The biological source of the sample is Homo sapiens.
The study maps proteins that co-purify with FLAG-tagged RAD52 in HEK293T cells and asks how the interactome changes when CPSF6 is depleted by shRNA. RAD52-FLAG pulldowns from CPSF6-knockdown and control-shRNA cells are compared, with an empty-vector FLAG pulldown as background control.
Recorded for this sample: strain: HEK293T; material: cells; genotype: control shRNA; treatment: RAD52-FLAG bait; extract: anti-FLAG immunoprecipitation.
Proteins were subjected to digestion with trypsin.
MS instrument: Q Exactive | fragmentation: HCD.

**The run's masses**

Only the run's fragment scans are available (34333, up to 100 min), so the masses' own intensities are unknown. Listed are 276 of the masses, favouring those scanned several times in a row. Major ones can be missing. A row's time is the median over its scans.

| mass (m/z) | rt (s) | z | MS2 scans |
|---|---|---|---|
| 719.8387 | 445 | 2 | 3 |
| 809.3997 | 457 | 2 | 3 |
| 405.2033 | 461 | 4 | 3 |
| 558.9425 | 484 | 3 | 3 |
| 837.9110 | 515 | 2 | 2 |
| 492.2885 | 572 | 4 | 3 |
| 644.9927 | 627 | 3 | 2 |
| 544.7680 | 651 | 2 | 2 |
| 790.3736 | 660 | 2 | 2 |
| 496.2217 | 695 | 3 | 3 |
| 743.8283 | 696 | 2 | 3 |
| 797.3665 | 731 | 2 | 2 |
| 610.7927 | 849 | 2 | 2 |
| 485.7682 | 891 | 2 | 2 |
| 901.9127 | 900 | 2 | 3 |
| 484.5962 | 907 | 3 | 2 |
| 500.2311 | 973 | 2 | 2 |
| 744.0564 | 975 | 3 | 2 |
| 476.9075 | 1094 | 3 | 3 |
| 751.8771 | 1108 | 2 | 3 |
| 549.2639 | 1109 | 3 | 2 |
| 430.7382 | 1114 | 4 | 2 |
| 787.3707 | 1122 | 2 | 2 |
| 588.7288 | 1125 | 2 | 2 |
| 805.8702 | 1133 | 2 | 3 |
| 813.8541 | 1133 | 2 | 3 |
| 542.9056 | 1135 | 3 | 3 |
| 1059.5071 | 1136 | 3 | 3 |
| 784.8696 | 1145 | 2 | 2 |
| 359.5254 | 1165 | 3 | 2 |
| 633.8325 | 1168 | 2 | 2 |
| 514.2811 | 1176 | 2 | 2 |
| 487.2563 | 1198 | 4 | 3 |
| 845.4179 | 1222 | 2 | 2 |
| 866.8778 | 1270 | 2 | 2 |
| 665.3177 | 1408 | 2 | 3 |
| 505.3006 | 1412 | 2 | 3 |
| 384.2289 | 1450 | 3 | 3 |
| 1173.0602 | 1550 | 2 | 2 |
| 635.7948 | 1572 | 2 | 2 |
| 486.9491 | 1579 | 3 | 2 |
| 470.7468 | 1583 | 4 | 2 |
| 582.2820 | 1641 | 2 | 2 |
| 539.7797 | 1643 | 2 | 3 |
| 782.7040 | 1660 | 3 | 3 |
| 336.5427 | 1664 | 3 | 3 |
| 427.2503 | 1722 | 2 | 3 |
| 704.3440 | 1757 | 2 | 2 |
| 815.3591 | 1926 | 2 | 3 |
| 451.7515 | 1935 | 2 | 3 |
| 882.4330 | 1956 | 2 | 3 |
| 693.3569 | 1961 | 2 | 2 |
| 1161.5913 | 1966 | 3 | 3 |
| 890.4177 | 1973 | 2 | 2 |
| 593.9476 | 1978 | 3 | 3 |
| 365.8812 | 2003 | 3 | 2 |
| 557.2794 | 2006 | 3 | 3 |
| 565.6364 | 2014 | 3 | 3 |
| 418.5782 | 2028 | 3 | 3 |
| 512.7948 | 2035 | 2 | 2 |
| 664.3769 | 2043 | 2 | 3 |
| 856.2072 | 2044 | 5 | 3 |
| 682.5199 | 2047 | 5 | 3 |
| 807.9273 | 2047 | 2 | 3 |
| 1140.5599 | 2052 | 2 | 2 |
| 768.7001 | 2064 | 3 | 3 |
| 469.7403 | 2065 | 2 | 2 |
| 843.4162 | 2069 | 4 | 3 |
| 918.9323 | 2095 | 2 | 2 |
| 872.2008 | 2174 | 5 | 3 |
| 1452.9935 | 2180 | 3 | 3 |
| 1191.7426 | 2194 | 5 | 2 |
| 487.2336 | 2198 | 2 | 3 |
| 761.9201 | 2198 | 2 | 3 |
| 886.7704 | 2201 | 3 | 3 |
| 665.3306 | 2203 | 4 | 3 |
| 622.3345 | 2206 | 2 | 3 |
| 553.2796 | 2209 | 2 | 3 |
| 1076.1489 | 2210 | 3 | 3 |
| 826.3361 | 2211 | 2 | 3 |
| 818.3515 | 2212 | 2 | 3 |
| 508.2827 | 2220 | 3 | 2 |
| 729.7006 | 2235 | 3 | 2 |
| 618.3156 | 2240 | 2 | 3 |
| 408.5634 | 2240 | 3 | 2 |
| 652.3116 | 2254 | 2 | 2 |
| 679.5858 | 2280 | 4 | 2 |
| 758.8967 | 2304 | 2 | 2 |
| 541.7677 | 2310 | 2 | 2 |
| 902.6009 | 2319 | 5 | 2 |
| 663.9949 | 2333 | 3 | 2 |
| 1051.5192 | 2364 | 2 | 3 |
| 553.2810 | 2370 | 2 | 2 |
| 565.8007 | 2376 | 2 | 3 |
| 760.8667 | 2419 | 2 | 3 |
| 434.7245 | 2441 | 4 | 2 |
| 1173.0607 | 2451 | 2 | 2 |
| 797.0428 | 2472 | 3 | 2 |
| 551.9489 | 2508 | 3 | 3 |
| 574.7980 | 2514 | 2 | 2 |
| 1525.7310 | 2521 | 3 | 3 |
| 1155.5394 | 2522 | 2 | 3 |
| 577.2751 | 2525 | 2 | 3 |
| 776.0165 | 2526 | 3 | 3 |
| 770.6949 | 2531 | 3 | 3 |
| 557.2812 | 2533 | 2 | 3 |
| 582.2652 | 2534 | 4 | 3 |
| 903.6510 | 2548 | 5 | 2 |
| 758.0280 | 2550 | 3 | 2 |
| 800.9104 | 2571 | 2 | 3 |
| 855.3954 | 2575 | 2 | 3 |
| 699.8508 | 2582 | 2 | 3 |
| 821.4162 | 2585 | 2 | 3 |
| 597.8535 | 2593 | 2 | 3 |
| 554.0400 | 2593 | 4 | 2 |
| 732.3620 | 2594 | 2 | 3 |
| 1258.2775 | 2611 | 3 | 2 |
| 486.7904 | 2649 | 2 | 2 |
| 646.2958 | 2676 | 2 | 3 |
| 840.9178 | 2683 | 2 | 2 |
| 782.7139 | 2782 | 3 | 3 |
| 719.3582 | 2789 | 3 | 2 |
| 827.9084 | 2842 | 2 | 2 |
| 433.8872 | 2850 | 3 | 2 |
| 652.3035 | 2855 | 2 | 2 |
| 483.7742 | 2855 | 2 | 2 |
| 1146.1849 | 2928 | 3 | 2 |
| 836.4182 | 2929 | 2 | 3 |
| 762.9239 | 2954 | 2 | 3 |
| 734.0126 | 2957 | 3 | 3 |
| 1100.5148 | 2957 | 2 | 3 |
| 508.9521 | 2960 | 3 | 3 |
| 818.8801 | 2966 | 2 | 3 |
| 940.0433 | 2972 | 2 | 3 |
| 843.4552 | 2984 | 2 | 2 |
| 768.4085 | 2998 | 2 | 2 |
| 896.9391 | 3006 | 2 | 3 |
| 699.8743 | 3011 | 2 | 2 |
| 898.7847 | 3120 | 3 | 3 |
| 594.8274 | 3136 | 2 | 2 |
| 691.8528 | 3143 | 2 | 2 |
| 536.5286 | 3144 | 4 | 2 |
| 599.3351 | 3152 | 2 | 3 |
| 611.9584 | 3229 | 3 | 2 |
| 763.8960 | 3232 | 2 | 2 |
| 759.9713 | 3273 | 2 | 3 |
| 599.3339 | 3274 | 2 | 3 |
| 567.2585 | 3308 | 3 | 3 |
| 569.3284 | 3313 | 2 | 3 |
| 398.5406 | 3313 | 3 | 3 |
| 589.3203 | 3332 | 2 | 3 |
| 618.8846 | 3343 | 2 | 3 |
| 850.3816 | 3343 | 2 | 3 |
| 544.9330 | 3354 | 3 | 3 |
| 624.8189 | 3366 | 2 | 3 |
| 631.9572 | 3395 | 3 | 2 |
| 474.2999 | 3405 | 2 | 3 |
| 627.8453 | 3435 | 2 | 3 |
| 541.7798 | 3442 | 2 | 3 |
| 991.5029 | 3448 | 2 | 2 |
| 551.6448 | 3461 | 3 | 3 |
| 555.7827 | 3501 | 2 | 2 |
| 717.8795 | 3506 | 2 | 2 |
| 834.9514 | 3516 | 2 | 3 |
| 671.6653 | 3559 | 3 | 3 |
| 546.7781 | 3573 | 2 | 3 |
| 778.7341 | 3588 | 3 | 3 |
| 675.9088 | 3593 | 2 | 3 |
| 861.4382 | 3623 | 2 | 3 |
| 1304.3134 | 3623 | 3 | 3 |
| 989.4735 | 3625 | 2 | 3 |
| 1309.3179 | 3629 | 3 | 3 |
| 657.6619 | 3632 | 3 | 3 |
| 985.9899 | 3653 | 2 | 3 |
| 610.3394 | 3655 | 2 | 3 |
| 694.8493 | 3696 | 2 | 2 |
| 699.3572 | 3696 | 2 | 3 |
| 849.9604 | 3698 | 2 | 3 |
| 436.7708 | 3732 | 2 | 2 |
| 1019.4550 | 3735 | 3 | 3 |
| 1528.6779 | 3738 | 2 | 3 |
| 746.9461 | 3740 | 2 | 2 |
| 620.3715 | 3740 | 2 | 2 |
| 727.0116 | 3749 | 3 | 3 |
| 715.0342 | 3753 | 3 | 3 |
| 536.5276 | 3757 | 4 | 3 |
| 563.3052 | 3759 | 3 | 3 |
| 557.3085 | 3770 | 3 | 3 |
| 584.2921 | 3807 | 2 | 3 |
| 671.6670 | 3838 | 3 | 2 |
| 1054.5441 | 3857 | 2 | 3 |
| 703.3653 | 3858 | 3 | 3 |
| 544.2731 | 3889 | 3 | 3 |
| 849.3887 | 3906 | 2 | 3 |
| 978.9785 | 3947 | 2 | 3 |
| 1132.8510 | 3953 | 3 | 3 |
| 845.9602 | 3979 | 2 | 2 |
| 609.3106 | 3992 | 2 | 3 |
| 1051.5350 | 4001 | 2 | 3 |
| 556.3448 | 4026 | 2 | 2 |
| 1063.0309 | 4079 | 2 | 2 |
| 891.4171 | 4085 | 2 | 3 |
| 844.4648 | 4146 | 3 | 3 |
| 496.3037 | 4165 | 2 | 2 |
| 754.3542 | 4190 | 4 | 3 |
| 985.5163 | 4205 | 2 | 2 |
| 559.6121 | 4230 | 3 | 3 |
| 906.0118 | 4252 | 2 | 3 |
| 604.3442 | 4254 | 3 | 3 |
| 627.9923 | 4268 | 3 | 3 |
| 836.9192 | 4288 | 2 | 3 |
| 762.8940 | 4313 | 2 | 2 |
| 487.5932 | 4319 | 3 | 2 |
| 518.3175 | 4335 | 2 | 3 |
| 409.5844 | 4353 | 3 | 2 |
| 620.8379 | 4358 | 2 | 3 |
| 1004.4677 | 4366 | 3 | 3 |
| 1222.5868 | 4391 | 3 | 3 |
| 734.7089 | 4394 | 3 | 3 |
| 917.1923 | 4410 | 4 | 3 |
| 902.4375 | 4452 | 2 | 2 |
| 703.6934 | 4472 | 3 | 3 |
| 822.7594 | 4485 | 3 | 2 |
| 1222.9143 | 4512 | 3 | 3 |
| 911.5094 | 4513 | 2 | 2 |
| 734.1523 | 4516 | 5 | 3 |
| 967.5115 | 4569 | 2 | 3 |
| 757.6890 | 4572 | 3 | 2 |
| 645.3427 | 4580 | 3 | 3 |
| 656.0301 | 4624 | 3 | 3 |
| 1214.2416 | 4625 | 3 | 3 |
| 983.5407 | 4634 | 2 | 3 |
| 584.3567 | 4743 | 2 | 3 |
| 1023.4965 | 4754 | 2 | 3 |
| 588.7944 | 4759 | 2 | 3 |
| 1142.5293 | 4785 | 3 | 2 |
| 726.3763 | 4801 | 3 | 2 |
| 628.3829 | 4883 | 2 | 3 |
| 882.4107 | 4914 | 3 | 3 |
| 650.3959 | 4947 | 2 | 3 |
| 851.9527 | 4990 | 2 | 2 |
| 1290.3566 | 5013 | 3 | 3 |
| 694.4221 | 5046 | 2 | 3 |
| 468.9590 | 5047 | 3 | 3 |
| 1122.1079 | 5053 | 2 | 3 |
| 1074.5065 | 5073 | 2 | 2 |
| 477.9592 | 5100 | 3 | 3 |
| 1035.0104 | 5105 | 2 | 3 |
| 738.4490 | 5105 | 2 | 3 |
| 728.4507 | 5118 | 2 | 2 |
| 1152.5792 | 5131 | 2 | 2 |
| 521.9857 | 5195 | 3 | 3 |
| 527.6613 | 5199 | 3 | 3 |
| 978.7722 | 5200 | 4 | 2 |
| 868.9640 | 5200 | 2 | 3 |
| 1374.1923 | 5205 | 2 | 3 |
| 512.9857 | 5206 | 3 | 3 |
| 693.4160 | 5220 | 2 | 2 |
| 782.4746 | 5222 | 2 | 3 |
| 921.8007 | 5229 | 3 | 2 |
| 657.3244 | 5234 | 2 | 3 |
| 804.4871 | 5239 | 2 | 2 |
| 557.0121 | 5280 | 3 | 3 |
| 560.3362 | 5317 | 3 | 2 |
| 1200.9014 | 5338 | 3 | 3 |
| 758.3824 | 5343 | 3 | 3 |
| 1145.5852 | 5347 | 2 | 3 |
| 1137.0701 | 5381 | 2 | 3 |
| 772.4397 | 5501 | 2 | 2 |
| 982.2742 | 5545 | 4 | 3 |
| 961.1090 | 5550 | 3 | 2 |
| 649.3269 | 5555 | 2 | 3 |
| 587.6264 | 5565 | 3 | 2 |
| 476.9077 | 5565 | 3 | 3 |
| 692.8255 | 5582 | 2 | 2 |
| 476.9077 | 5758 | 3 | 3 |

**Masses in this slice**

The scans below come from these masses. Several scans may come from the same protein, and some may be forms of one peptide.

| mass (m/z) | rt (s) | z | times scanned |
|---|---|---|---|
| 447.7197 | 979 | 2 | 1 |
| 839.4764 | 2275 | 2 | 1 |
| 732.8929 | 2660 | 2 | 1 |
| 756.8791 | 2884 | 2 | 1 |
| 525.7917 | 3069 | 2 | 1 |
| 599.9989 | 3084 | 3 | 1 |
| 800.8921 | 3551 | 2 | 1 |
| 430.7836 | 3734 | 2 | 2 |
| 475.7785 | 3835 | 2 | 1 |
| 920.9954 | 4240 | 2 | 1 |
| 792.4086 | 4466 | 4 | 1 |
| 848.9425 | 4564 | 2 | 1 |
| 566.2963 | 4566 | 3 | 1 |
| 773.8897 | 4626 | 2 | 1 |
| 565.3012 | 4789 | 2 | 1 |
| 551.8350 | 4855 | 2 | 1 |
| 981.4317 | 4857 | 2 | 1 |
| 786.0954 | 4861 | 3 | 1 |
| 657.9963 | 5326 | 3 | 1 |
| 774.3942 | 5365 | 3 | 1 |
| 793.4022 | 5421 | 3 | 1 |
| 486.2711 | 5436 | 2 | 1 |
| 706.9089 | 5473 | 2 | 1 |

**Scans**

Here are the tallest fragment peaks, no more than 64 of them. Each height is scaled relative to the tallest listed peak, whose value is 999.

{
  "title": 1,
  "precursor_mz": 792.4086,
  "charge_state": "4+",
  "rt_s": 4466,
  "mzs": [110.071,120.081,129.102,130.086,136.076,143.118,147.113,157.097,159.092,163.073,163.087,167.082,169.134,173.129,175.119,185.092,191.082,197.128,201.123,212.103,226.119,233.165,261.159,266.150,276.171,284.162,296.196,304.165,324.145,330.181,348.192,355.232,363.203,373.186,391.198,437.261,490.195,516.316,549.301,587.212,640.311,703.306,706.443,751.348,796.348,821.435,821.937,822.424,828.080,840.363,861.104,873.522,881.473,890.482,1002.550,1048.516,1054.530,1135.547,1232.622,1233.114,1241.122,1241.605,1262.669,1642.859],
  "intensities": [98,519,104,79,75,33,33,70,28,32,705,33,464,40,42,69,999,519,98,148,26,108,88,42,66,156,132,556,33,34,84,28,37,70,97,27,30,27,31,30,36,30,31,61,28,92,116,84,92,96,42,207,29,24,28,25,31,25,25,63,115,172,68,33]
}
Call: (carb)-FLSPVVPNYDNVHPNYHKEPFLQQLK (doubtful)
Protein: Eukaryotic translation initiation factor 3 subunit L (EIF3L, Q9Y262), if the peptide is right
Annotation:
- H immonium, 110.071
- F immonium, 120.081
- y(1)-H2O, 129.102
- y(1)-NH3, 130.086
- Y immonium, 136.076
- y(1), 147.113
- internal SP-CO, 157.097
- a(1), 163.087
- internal SP-H2O, 167.082
- internal PV-CO, 169.134
- internal LS-CO, 173.129
- internal SP, 185.092
- b(1), 191.082
- internal PV, 197.128
- internal LS, 201.123
- internal PN, 212.103
- internal FL-CO, 233.165
- internal FL, 261.159
- internal SPV-H2O, 266.150
- a(2), 276.171
- internal SPV, 284.162
- internal PVV, 296.196
- b(2), 304.165
- a(3), 363.203
- b(3)-H2O, 373.186
- b(3), 391.198
- y(7)++, 437.261
- internal PNYD, 490.195
- y(4), 516.316
- internal PNYDNV, 703.306
- y(13)++, 821.435
- y(13)++ isotope, 821.937
- y(7), 873.522
- y(14)-NH3++, 881.473
- y(8), 1002.550
- y(20)-NH3++, 1232.622
- y(20)-NH3++ isotope, 1233.114
- y(20)++, 1241.122

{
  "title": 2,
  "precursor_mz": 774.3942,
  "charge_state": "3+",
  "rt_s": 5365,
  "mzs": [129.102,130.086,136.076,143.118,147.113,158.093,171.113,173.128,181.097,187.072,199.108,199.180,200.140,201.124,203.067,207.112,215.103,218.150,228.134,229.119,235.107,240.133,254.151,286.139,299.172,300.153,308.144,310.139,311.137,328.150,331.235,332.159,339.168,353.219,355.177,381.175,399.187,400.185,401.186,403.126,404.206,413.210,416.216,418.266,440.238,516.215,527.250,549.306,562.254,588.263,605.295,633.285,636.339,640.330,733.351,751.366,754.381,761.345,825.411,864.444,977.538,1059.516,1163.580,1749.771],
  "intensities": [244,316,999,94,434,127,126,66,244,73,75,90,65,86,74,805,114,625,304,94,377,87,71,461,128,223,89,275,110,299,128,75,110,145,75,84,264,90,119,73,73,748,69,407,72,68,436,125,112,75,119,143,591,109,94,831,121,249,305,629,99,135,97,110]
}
Call: YAPTEAQLNAVDALIDSMSLAK (confident)
Protein: X-ray repair cross-complementing protein 5 (XRCC5, P13010)
Annotation:
- y(1)-H2O, 129.102
- y(1)-NH3, 130.086
- Y immonium, 136.076
- internal AV-CO, 143.118
- y(1), 147.113
- internal AV, 171.113
- internal PT-H2O, 181.097
- internal DA, 187.072
- internal PT, 199.108
- y(2)-H2O, 200.140
- y(2)-NH3, 201.124
- internal DS, 203.067
- a(2), 207.112
- internal VD, 215.103
- y(2), 218.150
- internal LN, 228.134
- internal ID, 229.119
- b(2), 235.107
- internal AVD, 286.139
- internal LNA, 299.172
- internal DAL, 300.153
- internal PTE-H2O, 310.139
- internal PTE, 328.150
- y(3), 331.235
- b(3), 332.159
- internal APTE, 399.187
- internal NAVD, 400.185
- y(4), 418.266
- internal PTEAQ, 527.250
- y(5), 549.306
- b(5), 562.254
- a(6), 605.295
- b(6), 633.285
- y(6), 636.339
- internal PTEAQL, 640.330
- y(7)-H2O, 733.351
- y(7), 751.366
- b(7), 761.345
- y(8), 864.444
- y(9), 977.538
- b(10), 1059.516
- y(11), 1163.580

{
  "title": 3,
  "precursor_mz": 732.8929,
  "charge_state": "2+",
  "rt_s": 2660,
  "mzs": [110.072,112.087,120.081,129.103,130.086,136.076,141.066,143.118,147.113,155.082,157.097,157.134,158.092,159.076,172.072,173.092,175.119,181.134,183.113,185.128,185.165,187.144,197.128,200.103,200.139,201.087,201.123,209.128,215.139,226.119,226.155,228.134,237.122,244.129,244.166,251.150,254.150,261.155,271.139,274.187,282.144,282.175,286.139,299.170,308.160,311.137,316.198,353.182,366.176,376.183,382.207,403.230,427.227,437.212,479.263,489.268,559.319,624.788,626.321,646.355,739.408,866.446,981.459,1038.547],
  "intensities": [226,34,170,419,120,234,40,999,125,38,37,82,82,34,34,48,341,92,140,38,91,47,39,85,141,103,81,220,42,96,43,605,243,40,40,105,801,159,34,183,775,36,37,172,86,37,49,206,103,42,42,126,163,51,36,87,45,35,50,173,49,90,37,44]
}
Call: (cam)-LGAQLADLHLDNK (leaning)
Protein: Ketosamine-3-kinase (FN3KRP, Q9HA64), if the peptide is right
Annotation:
- H immonium, 110.072
- y(1)-H2O, 129.103
- y(1)-NH3, 130.086
- a(1), 143.118
- y(1), 147.113
- a(2), 200.139
- b(2), 228.134
- y(2)-NH3, 244.129
- y(2), 261.155
- b(3), 299.170
- internal DLH, 366.176
- y(3), 376.183
- b(4), 427.227
- internal ADLH, 437.212
- internal DLHL, 479.263
- y(4), 489.268
- y(5), 626.321
- y(6), 739.408
- y(9), 1038.547

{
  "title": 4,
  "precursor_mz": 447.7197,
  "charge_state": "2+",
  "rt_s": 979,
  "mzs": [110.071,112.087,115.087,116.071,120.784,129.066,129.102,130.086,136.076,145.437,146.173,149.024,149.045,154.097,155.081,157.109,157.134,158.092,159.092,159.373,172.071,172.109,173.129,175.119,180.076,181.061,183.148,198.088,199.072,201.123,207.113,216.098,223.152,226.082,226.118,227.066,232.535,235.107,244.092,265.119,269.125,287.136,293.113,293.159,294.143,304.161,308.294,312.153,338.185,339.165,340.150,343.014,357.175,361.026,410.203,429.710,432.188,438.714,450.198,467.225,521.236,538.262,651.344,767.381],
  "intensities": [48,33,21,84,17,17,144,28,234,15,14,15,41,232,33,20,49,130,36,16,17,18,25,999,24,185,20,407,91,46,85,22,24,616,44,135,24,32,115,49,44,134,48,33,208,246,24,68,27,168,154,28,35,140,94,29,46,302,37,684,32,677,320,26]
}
Call: QDLAYER (confident)
Protein: Eukaryotic translation initiation factor 3 subunit L (EIF3L, Q9Y262)
Annotation:
- R-NH3 immonium, 112.087
- Y immonium, 136.076
- y(1)-H2O, 157.109
- y(1)-NH3, 158.092
- y(1), 175.119
- internal AY-CO, 207.113
- a(2), 216.098
- b(2)-H2O, 226.082
- b(2)-NH3, 227.066
- internal AY, 235.107
- b(2), 244.092
- internal YE-CO, 265.119
- y(2)-NH3, 287.136
- internal YE, 293.113
- y(2), 304.161
- b(3)-H2O, 339.165
- b(3)-NH3, 340.150
- b(3), 357.175
- b(4)-H2O, 410.203
- parent-H2O++, 438.714
- y(3)-NH3, 450.198
- y(3), 467.225
- y(4)-NH3, 521.236
- y(4), 538.262
- y(5), 651.344

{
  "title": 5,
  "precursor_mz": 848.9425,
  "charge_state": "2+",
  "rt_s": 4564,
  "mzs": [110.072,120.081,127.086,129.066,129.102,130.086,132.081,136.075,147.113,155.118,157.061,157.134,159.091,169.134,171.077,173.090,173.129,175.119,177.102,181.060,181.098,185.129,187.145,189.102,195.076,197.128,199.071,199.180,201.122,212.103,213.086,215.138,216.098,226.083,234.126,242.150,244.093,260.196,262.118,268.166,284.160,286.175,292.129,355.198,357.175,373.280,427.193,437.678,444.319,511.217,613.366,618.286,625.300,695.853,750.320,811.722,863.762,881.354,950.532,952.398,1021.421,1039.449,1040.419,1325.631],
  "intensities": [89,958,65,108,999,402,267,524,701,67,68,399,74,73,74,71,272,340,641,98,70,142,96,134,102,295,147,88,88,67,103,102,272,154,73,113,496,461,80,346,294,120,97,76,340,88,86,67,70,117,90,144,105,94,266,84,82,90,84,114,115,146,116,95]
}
Call: RMFEGEMASLTAILK (confident)
Protein: Ketosamine-3-kinase (FN3KRP, Q9HA64)
Annotation:
- F immonium, 120.081
- y(1)-H2O, 129.102
- y(1)-NH3, 130.086
- y(1), 147.113
- y(2), 260.196
- internal LTA-H2O, 268.166
- internal LTA, 286.175
- y(3), 373.280
- y(4), 444.319
- b(9)-H2O++, 511.217
- b(11)-H2O++, 618.286
- b(6), 750.320
- b(7), 881.354
- b(8), 952.398
- b(9)-H2O, 1021.421
- b(9), 1039.449

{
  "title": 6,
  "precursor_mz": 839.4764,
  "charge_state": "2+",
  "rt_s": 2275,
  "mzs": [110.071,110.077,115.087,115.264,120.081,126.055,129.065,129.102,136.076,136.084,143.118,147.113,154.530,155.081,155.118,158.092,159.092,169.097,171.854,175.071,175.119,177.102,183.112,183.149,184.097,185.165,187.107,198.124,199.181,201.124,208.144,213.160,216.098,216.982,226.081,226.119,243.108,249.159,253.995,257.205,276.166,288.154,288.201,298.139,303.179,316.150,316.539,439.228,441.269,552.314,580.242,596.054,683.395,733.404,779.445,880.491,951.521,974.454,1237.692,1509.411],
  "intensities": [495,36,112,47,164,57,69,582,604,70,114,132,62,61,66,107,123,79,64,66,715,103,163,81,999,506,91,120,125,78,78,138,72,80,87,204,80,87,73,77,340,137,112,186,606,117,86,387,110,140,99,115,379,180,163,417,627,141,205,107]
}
Call: no peptide assigned

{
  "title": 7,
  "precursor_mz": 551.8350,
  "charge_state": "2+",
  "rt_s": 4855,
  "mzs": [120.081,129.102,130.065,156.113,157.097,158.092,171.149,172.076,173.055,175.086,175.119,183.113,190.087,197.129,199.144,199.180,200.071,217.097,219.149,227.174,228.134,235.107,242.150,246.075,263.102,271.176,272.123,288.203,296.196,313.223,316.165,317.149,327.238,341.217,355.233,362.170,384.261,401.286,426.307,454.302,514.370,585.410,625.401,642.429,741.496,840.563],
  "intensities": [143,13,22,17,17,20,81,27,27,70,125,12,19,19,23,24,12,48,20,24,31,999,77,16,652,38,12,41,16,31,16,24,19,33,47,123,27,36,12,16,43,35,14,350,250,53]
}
Call: DFVVGALILR (confident)
Protein: Zinc finger CCHC domain-containing protein 3 (ZCCHC3, Q9NUD5)
Annotation:
- F immonium, 120.081
- internal VG-CO, 129.102
- internal VG, 157.097
- y(1)-NH3, 158.092
- internal VV-CO, 171.149
- y(1), 175.119
- internal VV, 199.144
- internal LI-CO, 199.180
- internal LI, 227.174
- internal VGA, 228.134
- a(2), 235.107
- internal GAL, 242.150
- b(2), 263.102
- y(2)-NH3, 271.176
- y(2), 288.203
- internal VGAL, 341.217
- internal GALI, 355.233
- b(3), 362.170
- y(3)-NH3, 384.261
- y(3), 401.286
- y(4), 514.370
- y(5), 585.410
- y(6)-NH3, 625.401
- y(6), 642.429
- y(7), 741.496
- y(8), 840.563

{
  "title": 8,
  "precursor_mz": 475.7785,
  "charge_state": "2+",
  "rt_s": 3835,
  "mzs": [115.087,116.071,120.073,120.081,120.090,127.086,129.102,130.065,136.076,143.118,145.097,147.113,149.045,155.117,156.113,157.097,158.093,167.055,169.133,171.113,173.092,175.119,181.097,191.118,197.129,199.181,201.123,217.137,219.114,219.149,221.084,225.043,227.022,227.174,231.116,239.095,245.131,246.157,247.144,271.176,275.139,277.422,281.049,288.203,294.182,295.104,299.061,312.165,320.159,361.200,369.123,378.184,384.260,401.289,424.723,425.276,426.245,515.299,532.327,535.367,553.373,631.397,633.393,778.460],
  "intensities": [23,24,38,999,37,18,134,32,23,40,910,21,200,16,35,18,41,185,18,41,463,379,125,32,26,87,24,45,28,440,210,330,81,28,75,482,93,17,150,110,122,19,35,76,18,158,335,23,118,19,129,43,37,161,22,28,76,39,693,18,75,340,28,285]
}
Call: TAFVMLLR (confident)
Protein: Condensin-2 complex subunit G2 (NCAPG2, Q86XI2)
Annotation:
- F immonium, 120.081
- a(2), 145.097
- y(1)-NH3, 158.093
- b(2), 173.092
- y(1), 175.119
- internal AF-CO, 191.118
- internal LL-CO, 199.181
- internal ML-CO, 217.137
- internal AF, 219.114
- internal FV-CO, 219.149
- internal LL, 227.174
- internal VM, 231.116
- internal ML, 245.131
- internal FV, 247.144
- y(2)-NH3, 271.176
- y(2), 288.203
- b(3), 320.159
- internal FVM, 378.184
- y(3)-NH3, 384.260
- y(3), 401.289
- y(4)-NH3, 515.299
- y(4), 532.327
- y(5), 631.397
- y(6), 778.460

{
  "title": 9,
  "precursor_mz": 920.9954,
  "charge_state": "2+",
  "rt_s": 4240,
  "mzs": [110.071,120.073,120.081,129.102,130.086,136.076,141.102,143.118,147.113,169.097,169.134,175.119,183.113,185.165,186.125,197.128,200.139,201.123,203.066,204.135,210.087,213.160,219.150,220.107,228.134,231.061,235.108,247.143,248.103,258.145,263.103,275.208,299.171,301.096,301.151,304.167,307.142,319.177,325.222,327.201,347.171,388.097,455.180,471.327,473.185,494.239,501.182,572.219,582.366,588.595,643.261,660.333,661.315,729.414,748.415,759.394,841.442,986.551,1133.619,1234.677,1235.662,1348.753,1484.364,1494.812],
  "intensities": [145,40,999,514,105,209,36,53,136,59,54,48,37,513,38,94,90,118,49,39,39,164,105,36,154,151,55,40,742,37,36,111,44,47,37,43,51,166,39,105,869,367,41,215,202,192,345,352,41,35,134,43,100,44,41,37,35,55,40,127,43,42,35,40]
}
Call: (carb)-GFVFITFKEEEPVKK (fairly confident)
Protein: Heterogeneous nuclear ribonucleoprotein A/B (HNRNPAB, Q99729)
Annotation:
- F immonium, 120.081
- y(1)-H2O, 129.102
- y(1)-NH3, 130.086
- y(1), 147.113
- internal PV-CO, 169.134
- internal PV, 197.128
- internal FV-CO, 219.150
- a(2), 220.107
- internal FV, 247.143
- b(2), 248.103
- internal KE, 258.145
- y(2), 275.208
- a(3), 319.177
- internal PVK, 325.222
- b(3), 347.171
- y(4), 471.327
- b(4), 494.239
- y(5)-H2O, 582.366
- y(6), 729.414
- y(8), 986.551
- y(9), 1133.619
- y(10), 1234.677
- y(12), 1494.812

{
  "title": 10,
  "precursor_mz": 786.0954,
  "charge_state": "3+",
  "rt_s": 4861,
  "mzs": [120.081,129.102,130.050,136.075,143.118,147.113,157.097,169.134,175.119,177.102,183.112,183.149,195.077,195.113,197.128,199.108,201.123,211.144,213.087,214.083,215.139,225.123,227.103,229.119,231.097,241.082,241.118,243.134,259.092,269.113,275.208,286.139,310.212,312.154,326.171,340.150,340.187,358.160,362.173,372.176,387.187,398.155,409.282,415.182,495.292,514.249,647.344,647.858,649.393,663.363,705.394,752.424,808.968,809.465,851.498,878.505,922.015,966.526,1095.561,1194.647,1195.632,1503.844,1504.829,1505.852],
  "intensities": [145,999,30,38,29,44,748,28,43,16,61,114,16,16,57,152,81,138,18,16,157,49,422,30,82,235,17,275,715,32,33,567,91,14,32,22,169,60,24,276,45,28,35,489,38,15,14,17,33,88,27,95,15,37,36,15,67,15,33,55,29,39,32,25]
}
Call: EEVLWPVLRSDAFSGLTALPR (fairly confident)
Protein: Fidgetin (FIGN, Q5HY92)
Annotation:
- F immonium, 120.081
- y(1), 175.119
- a(2), 231.097
- b(2)-H2O, 241.082
- b(2), 259.092
- b(3)-H2O, 340.150
- b(3), 358.160
- y(14)++, 752.424
- b(8), 966.526
- y(14), 1503.844

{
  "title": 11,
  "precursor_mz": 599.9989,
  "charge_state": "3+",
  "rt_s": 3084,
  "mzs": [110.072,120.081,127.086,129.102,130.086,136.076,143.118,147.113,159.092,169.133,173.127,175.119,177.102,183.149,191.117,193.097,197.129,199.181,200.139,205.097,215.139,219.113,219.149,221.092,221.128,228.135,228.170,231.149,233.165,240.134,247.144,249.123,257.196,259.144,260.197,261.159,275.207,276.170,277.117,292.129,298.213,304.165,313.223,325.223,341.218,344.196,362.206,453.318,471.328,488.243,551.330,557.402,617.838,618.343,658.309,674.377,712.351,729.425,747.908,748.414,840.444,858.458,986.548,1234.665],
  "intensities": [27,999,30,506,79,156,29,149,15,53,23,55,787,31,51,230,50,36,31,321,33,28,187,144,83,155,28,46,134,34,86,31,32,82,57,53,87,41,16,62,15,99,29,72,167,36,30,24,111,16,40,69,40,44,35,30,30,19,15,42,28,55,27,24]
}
Compared with scan 9, this peptide measures about 43.00 Da lighter. Recurring here: scan 9's y(1), y(2), y(4), y(8) and y(10). Shifted by that mass: scan 9's b(2) to 205.097, b(3) to 304.165.
Call: GFVFITFKEEEPVKK (confident)
Protein: Heterogeneous nuclear ribonucleoprotein A/B (HNRNPAB, Q99729)
Annotation:
- F immonium, 120.081
- y(1)-H2O, 129.102
- y(1)-NH3, 130.086
- y(1), 147.113
- internal PV-CO, 169.133
- a(2), 177.102
- internal PV, 197.129
- b(2), 205.097
- internal IT, 215.139
- internal FV-CO, 219.149
- internal TF-CO, 221.128
- internal VK, 228.170
- internal FI-CO, 233.165
- internal FV, 247.144
- internal TF, 249.123
- y(2)-H2O, 257.196
- internal FI, 261.159
- y(2), 275.207
- a(3), 276.170
- b(3), 304.165
- internal PVK, 325.223
- internal FIT-H2O, 344.196
- internal FIT, 362.206
- y(4)-H2O, 453.318
- y(4), 471.328
- y(10)++, 617.838
- y(10)++ isotope, 618.343
- y(11)++, 674.377
- y(12)++, 747.908
- y(7)-H2O, 840.444
- y(7), 858.458
- y(8), 986.548
- y(10), 1234.665

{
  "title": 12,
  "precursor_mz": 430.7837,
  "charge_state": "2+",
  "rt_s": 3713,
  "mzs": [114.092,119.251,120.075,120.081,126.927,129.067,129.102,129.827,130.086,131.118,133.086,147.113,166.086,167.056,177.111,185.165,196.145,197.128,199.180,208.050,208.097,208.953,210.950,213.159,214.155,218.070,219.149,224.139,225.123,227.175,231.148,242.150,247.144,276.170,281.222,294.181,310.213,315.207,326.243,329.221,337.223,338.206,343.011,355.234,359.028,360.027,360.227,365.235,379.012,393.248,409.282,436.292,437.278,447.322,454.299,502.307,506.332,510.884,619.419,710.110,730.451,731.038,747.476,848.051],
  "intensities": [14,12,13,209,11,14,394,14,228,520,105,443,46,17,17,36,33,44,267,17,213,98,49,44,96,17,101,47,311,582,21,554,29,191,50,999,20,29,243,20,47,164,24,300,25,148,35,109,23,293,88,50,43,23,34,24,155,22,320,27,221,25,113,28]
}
Call: IQLLVFK (confident)
Protein: Eukaryotic translation initiation factor 3 subunit L (EIF3L, Q9Y262)
Annotation:
- F immonium, 120.081
- y(1)-H2O, 129.102
- y(1)-NH3, 130.086
- y(1), 147.113
- internal LV-CO, 185.165
- internal LL-CO, 199.180
- internal LV, 213.159
- a(2), 214.155
- internal VF-CO, 219.149
- b(2)-H2O, 224.139
- b(2)-NH3, 225.123
- internal LL, 227.175
- b(2), 242.150
- internal VF, 247.144
- y(2)-H2O, 276.170
- y(2), 294.181
- y(5)++, 310.213
- internal LLV, 326.243
- b(3)-H2O, 337.223
- b(3)-NH3, 338.206
- b(3), 355.234
- internal LVF, 360.227
- y(3), 393.248
- internal QLLV, 454.299
- y(4), 506.332
- y(5), 619.419
- y(6)-NH3, 730.451
- y(6), 747.476

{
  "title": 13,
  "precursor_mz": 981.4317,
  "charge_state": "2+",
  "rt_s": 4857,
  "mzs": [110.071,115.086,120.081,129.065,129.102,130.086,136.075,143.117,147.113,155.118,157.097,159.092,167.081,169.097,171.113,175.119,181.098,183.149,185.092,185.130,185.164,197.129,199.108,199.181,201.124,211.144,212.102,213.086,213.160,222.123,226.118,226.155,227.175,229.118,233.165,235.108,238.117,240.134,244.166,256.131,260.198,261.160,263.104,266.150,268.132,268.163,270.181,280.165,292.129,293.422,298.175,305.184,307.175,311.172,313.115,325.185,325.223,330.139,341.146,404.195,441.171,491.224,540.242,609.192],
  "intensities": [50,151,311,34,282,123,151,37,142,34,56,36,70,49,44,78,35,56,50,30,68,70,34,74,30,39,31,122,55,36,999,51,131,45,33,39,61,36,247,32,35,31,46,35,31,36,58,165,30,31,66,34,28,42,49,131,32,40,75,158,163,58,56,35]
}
Call: (carb)-GDPQVYEELFSYSC(cam)PK (tentative)
Protein: Eukaryotic translation initiation factor 3 subunit L (EIF3L, Q9Y262), if the peptide is right
Annotation:
- F immonium, 120.081
- y(1)-H2O, 129.102
- y(1)-NH3, 130.086
- Y immonium, 136.075
- y(1), 147.113
- y(2)-H2O, 226.155
- y(2), 244.166
- b(3), 313.115
- internal PQV, 325.185
- internal DPQ, 341.146
- y(3), 404.195
- b(4), 441.171
- y(4), 491.224
- b(5), 540.242

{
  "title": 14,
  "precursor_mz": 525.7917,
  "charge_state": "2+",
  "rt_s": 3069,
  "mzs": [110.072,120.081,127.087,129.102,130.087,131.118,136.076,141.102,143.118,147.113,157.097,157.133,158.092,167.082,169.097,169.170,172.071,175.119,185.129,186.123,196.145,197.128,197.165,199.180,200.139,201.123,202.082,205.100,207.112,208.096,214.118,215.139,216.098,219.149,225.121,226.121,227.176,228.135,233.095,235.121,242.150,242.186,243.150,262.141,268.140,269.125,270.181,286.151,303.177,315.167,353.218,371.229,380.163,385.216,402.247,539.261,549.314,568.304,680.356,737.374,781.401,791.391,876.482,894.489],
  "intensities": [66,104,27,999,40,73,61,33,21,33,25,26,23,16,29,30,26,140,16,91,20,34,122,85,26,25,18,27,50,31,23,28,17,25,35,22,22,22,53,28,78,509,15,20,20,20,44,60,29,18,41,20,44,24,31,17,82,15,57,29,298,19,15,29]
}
Call: (cam)-VITMFVQR (fairly confident)
Protein: X-ray repair cross-complementing protein 5 (XRCC5, P13010)
Annotation:
- F immonium, 120.081
- a(1), 129.102
- b(1), 157.097
- y(1)-NH3, 158.092
- y(1), 175.119
- internal IT-H2O, 197.128
- internal VQ-CO, 200.139
- internal TM-CO, 205.100
- internal IT, 215.139
- internal VQ, 228.135
- internal TM, 233.095
- a(2), 242.186
- b(2), 270.181
- y(2)-NH3, 286.151
- y(2), 303.177
- b(3)-H2O, 353.218
- b(3), 371.229
- internal TMF, 380.163
- y(3)-NH3, 385.216
- y(3), 402.247
- y(4), 549.314
- y(5), 680.356
- y(6), 781.401
- y(7), 894.489

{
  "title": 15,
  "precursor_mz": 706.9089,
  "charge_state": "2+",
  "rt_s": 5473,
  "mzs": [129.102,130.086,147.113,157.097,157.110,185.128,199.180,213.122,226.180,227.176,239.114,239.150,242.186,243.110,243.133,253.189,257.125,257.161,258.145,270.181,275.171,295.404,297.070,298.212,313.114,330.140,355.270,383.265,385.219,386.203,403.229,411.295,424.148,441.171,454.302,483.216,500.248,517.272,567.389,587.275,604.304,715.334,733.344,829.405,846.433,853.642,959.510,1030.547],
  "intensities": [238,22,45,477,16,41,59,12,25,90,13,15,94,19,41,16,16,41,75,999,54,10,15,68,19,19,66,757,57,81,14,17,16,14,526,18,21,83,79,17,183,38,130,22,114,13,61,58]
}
Call: (carb)-LLIALLESNQQK (fairly confident)
Protein: Serine--tRNA ligase, mitochondrial (SARS2, Q9NP81)
Annotation:
- a(1), 129.102
- y(1)-NH3, 130.086
- y(1), 147.113
- b(1), 157.097
- internal IA, 185.128
- internal LI-CO, 199.180
- internal LI, 227.176
- a(2), 242.186
- internal NQ, 243.110
- internal LE, 243.133
- internal QQ, 257.125
- y(2)-H2O, 257.161
- y(2)-NH3, 258.145
- b(2), 270.181
- y(2), 275.171
- internal LIA, 298.212
- internal SNQ, 330.140
- a(3), 355.270
- b(3), 383.265
- y(3)-H2O, 385.219
- y(3)-NH3, 386.203
- y(3), 403.229
- internal LIAL, 411.295
- b(4), 454.302
- y(4)-NH3, 500.248
- y(4), 517.272
- b(5), 567.389
- y(5)-NH3, 587.275
- y(5), 604.304
- y(6)-H2O, 715.334
- y(6), 733.344
- y(7)-NH3, 829.405
- y(7), 846.433
- y(8), 959.510
- y(9), 1030.547

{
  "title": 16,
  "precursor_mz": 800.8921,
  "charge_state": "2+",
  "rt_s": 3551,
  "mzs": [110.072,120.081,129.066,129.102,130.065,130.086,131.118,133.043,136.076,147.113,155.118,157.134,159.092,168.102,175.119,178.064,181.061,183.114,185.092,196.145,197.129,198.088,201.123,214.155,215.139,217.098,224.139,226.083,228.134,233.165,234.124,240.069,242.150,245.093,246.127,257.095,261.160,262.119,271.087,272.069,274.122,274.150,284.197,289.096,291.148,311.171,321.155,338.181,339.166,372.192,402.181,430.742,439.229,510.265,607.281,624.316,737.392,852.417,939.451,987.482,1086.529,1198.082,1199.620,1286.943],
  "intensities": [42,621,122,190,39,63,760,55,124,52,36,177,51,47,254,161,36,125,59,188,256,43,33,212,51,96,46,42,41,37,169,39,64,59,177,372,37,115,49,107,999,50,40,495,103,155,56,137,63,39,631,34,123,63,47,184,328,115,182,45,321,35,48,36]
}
Call: LC(cam)QIFSDLNATYR (confident)
Protein: U2 snRNP-associated SURP motif-containing protein (U2SURP, O15042)
Annotation:
- F immonium, 120.081
- C(cam) immonium, 133.043
- Y immonium, 136.076
- y(1), 175.119
- internal QI-CO, 214.155
- internal LN, 228.134
- internal IF-CO, 233.165
- internal QI, 242.150
- a(2), 246.127
- internal IF, 261.160
- b(2), 274.122
- internal C(cam)Q, 289.096
- y(2)-NH3, 321.155
- y(2), 338.181
- b(3), 402.181
- y(3), 439.229
- y(4), 510.265
- y(5)-NH3, 607.281
- y(5), 624.316
- y(6), 737.392
- y(7), 852.417
- y(8), 939.451
- y(9), 1086.529
- y(10), 1199.620

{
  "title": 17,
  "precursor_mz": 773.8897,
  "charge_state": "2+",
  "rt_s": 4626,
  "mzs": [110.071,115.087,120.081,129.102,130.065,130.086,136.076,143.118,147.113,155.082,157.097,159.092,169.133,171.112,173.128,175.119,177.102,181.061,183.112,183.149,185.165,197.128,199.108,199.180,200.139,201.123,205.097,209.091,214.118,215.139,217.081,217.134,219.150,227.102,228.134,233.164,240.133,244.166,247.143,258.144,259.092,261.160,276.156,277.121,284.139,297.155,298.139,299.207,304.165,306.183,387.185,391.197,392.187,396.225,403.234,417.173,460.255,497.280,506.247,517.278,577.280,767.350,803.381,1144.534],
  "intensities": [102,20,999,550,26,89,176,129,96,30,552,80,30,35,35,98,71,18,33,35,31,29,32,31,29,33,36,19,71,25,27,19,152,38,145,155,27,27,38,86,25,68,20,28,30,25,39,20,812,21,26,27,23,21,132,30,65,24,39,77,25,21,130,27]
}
Call: (carb)-IFVGGLNPEATEEK (fairly confident)
Protein: a variant or close relative of Heterogeneous nuclear ribonucleoprotein A/B (HNRNPAB, Q99729)
Annotation:
- F immonium, 120.081
- a(1), 129.102
- y(1)-NH3, 130.086
- internal GL-CO, 143.118
- y(1), 147.113
- b(1), 157.097
- internal GL, 171.112
- internal PE-CO, 199.108
- internal LN-CO, 200.139
- internal PE-H2O, 209.091
- internal VGG, 214.118
- internal FV-CO, 219.150
- internal PE, 227.102
- internal LN, 228.134
- internal FV, 247.143
- y(2)-H2O, 258.144
- internal EE, 259.092
- y(2), 276.156
- internal PEA, 298.139
- b(2), 304.165
- y(3)-H2O, 387.185
- b(3), 403.234
- b(4), 460.255
- y(4), 506.247
- b(5), 517.278
- y(5), 577.280
- y(7), 803.381
- y(11), 1144.534

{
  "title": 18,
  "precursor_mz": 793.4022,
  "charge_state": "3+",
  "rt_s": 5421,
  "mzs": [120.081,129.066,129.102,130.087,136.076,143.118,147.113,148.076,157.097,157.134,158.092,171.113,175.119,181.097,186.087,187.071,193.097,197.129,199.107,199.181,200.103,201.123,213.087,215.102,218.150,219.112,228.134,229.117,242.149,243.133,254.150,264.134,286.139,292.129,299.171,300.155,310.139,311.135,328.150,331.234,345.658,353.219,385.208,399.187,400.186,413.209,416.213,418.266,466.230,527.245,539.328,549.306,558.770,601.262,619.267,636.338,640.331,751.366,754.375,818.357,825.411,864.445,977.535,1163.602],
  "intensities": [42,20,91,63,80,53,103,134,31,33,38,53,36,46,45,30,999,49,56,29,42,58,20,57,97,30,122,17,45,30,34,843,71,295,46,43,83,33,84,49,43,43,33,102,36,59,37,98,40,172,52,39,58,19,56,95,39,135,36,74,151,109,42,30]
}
Against scan 2, the neutral mass is about 57.02 Da heavier. Shared peaks include scan 2's y(3), y(4), y(5), y(6), y(7), y(8), y(9) and y(11). Shifted by that mass: that scan's b(2) to 292.129, b(5) to 619.267.
Call: (cam)-YAPTEAQLNAVDALIDSMSLAK (leaning)
Protein: X-ray repair cross-complementing protein 5 (XRCC5, P13010), if the peptide is right
Annotation:
- y(1)-H2O, 129.102
- y(1)-NH3, 130.087
- Y immonium, 136.076
- internal AV-CO, 143.118
- y(1), 147.113
- internal NA-CO, 158.092
- internal AV, 171.113
- internal PT-H2O, 181.097
- internal NA, 186.087
- internal DA, 187.071
- a(1), 193.097
- internal PT, 199.107
- internal AQ, 200.103
- y(2)-NH3, 201.123
- internal VD, 215.102
- y(2), 218.150
- internal LN, 228.134
- internal ID, 229.117
- internal QL, 242.149
- a(2), 264.134
- internal AVD, 286.139
- b(2), 292.129
- internal LNA, 299.171
- internal DAL, 300.155
- internal PTE-H2O, 310.139
- internal PTE, 328.150
- y(3), 331.234
- internal APTE, 399.187
- internal NAVD, 400.186
- y(4), 418.266
- internal PTEAQ, 527.245
- y(5), 549.306
- b(5)-H2O, 601.262
- b(5), 619.267
- y(6), 636.338
- internal PTEAQL, 640.331
- y(7), 751.366
- y(8), 864.445
- y(9), 977.535
- y(11), 1163.602

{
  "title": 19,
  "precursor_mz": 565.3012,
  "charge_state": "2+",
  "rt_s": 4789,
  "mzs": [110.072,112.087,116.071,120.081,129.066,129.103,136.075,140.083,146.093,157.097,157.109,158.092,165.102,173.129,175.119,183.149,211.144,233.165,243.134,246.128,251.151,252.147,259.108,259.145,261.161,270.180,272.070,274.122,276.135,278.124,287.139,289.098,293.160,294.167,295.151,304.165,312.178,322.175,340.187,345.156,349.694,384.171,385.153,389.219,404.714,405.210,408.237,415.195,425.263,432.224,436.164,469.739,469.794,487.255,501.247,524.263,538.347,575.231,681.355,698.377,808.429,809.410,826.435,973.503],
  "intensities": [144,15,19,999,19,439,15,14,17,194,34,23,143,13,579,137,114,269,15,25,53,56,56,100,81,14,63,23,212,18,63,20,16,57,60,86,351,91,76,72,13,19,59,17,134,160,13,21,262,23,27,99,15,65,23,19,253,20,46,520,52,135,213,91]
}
Call: (carb)-LFQC(cam)LLHR (fairly confident)
Protein: X-ray repair cross-complementing protein 5 (XRCC5, P13010)
Annotation:
- H immonium, 110.072
- R-NH3 immonium, 112.087
- F immonium, 120.081
- a(1), 129.103
- b(1), 157.097
- y(1)-H2O, 157.109
- y(1)-NH3, 158.092
- y(1), 175.119
- internal C(cam)L-CO, 246.128
- internal LH, 251.151
- y(4)-NH3++, 261.161
- internal C(cam)L, 274.122
- internal FQ, 276.135
- internal QC(cam), 289.098
- y(2)-H2O, 294.167
- y(2)-NH3, 295.151
- b(2), 304.165
- y(2), 312.178
- y(5)++, 349.694
- y(6)-NH3++, 405.210
- y(3)-NH3, 408.237
- b(3)-NH3, 415.195
- y(3), 425.263
- b(3), 432.224
- internal FQC(cam), 436.164
- y(7)++, 487.255
- internal C(cam)LLH, 524.263
- y(4), 538.347
- b(4)-NH3, 575.231
- y(5)-NH3, 681.355
- y(5), 698.377
- y(6)-NH3, 809.410
- y(6), 826.435
- y(7), 973.503

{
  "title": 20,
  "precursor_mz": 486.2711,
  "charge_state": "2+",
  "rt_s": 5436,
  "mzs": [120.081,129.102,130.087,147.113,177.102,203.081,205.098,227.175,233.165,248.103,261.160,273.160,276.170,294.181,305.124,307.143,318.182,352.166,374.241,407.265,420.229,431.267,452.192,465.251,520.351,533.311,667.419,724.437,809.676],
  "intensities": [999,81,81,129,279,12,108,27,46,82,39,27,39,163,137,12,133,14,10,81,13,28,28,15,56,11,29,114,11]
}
Call: (carb)-GFGFILFK (fairly confident)
Protein: Heterogeneous nuclear ribonucleoprotein A/B (HNRNPAB, Q99729)
Annotation:
- F immonium, 120.081
- y(1)-H2O, 129.102
- y(1)-NH3, 130.087
- y(1), 147.113
- internal FG-CO, 177.102
- internal FG, 205.098
- internal IL, 227.175
- internal FI-CO, 233.165
- b(2), 248.103
- internal FI, 261.160
- y(2)-H2O, 276.170
- y(2), 294.181
- b(3), 305.124
- internal GFI, 318.182
- internal FGF, 352.166
- internal FIL, 374.241
- y(3), 407.265
- internal GFIL, 431.267
- b(4), 452.192
- internal FGFI, 465.251
- y(4), 520.351
- y(5), 667.419
- y(6), 724.437

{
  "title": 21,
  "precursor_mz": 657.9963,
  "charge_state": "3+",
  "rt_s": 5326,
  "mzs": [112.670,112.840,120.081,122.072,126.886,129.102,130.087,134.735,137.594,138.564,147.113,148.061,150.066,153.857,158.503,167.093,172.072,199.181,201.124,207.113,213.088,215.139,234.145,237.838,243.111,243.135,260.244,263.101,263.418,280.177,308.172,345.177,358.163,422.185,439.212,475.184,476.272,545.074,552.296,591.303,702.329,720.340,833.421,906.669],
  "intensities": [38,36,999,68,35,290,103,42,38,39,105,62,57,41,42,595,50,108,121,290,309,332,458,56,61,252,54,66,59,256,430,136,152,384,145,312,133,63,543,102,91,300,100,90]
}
Call: (cam)-HLMLPDFDLLEDIESK (leaning)
Protein: X-ray repair cross-complementing protein 5 (XRCC5, P13010), if the peptide is right
Annotation:
- F immonium, 120.081
- y(1)-H2O, 129.102
- y(1)-NH3, 130.087
- y(1), 147.113
- a(1), 167.093
- internal PD, 213.088
- internal LE-CO, 215.139
- y(2), 234.145
- internal LE, 243.135
- internal DF, 263.101
- a(2), 280.177
- b(2), 308.172
- y(3)-H2O, 345.177
- internal LED, 358.163
- b(3), 439.212
- internal PDFD, 475.184
- y(4), 476.272
- b(4), 552.296
- y(5), 591.303
- y(6)-H2O, 702.329
- y(6), 720.340
- y(7), 833.421

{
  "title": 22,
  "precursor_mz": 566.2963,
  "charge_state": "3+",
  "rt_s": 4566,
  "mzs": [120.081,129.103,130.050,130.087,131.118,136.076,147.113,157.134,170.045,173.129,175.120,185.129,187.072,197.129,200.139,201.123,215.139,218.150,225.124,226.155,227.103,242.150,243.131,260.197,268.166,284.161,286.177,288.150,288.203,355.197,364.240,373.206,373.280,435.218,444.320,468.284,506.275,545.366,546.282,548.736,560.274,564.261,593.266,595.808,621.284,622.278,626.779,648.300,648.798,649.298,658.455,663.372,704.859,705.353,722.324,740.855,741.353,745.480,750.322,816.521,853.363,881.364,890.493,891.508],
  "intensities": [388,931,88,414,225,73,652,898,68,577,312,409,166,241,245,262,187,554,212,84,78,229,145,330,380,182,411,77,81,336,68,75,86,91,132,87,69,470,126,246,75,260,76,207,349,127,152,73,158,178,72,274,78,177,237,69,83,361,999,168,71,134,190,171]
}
Same neutral mass as scan 5, at another charge and at about the same time. The peaks in common include scan 5's b(6), b(7), y(1), y(2), y(3) and y(4).
Call: RMFEGEMASLTAILK (confident)
Protein: Ketosamine-3-kinase (FN3KRP, Q9HA64)
Annotation:
- F immonium, 120.081
- y(1)-H2O, 129.103
- y(1)-NH3, 130.087
- y(1), 147.113
- y(2), 260.197
- internal LTA-H2O, 268.166
- internal LTA, 286.177
- b(2), 288.150
- y(7)-H2O++, 364.240
- internal ASLT, 373.206
- y(3), 373.280
- b(3), 435.218
- y(4), 444.320
- y(5), 545.366
- b(4), 564.261
- b(5), 621.284
- y(6), 658.455
- y(7), 745.480
- b(6), 750.322
- y(8), 816.521
- b(7), 881.364

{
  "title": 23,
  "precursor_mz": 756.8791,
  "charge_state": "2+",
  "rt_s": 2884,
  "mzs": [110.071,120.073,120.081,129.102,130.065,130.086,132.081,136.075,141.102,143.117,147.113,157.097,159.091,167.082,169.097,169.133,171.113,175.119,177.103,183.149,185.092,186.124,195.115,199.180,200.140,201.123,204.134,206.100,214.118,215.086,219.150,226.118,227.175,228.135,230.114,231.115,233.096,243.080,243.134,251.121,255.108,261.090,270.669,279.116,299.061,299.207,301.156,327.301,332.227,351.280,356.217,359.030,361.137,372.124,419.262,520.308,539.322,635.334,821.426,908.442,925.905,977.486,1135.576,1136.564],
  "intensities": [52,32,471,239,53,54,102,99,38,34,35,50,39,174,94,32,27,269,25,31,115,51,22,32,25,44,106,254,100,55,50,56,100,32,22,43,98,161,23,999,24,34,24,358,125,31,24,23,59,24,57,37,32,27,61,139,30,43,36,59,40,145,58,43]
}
Call: MFVGGLSWDTSK(cam)K (leaning)
Protein: Heterogeneous nuclear ribonucleoprotein A/B (HNRNPAB, Q99729), if the peptide is right
Annotation:
- F immonium, 120.081
- y(1)-H2O, 129.102
- y(1)-NH3, 130.086
- internal GL-CO, 143.117
- y(1), 147.113
- internal VG, 157.097
- W immonium, 159.091
- internal GL, 171.113
- internal LS, 201.123
- internal VGG, 214.118
- internal GGL, 228.135
- a(2), 251.121
- b(2), 279.116
- y(2), 332.227
- y(3), 419.262
- y(4), 520.308
- y(5), 635.334
- y(6), 821.426
- y(7), 908.442
- y(10), 1135.576

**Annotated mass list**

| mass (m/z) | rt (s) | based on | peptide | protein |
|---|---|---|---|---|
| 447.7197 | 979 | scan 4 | QDLAYER | EIF3L |
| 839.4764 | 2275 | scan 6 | not assigned | - |
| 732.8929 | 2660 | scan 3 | (cam)-LGAQLADLHLDNK (uncertain) | FN3KRP, if the peptide is right |
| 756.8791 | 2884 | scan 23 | MFVGGLSWDTSK(cam)K (uncertain) | HNRNPAB, if the peptide is right |
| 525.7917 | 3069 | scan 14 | (cam)-VITMFVQR | XRCC5 |
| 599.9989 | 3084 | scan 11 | GFVFITFKEEEPVKK | HNRNPAB |
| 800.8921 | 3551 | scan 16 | LC(cam)QIFSDLNATYR | U2SURP |
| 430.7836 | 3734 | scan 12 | IQLLVFK | EIF3L |
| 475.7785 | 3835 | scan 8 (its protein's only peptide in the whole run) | TAFVMLLR | NCAPG2 (rests on one peptide) |
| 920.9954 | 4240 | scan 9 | (carb)-GFVFITFKEEEPVKK | HNRNPAB |
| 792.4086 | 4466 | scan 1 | (carb)-FLSPVVPNYDNVHPNYHKEPFLQQLK (only a guess) | EIF3L, if the peptide is right |
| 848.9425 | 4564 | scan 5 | RMFEGEMASLTAILK | FN3KRP |
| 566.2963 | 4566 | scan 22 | RMFEGEMASLTAILK | FN3KRP |
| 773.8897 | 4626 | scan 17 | (carb)-IFVGGLNPEATEEK | a variant or close relative of HNRNPAB |
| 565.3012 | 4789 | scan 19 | (carb)-LFQC(cam)LLHR | XRCC5 |
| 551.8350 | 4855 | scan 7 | DFVVGALILR | ZCCHC3 |
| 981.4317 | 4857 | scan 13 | (carb)-GDPQVYEELFSYSC(cam)PK (only a guess) | EIF3L, if the peptide is right |
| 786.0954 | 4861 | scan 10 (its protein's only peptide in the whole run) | EEVLWPVLRSDAFSGLTALPR | FIGN (rests on one peptide) |
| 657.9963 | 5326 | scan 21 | (cam)-HLMLPDFDLLEDIESK (uncertain) | XRCC5, if the peptide is right |
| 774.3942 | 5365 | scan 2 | YAPTEAQLNAVDALIDSMSLAK | XRCC5 |
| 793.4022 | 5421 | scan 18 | (cam)-YAPTEAQLNAVDALIDSMSLAK (uncertain) | XRCC5, if the peptide is right |
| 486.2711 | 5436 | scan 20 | (carb)-GFGFILFK | HNRNPAB |
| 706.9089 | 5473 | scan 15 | (carb)-LLIALLESNQQK | SARS2 |

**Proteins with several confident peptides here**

- Scans 2, 14 and 19: 3 peptides of X-ray repair cross-complementing protein 5 (XRCC5, P13010). These scans cover residues 37-44, 444-465 and 490-497 of its 732 residues. Scans 18 and 21 may belong here too.
- Scans 4 and 12: 2 peptides of Eukaryotic translation initiation factor 3 subunit L (EIF3L, Q9Y262). These scans cover residues 32-38 and 488-494 of its 564 residues. Scans 1 and 13 may belong here too.
- Scans 9, 11, 17 and 20: 3 peptides of Heterogeneous nuclear ribonucleoprotein A/B (HNRNPAB, Q99729) or of its close relatives. Scan 23 may belong here too.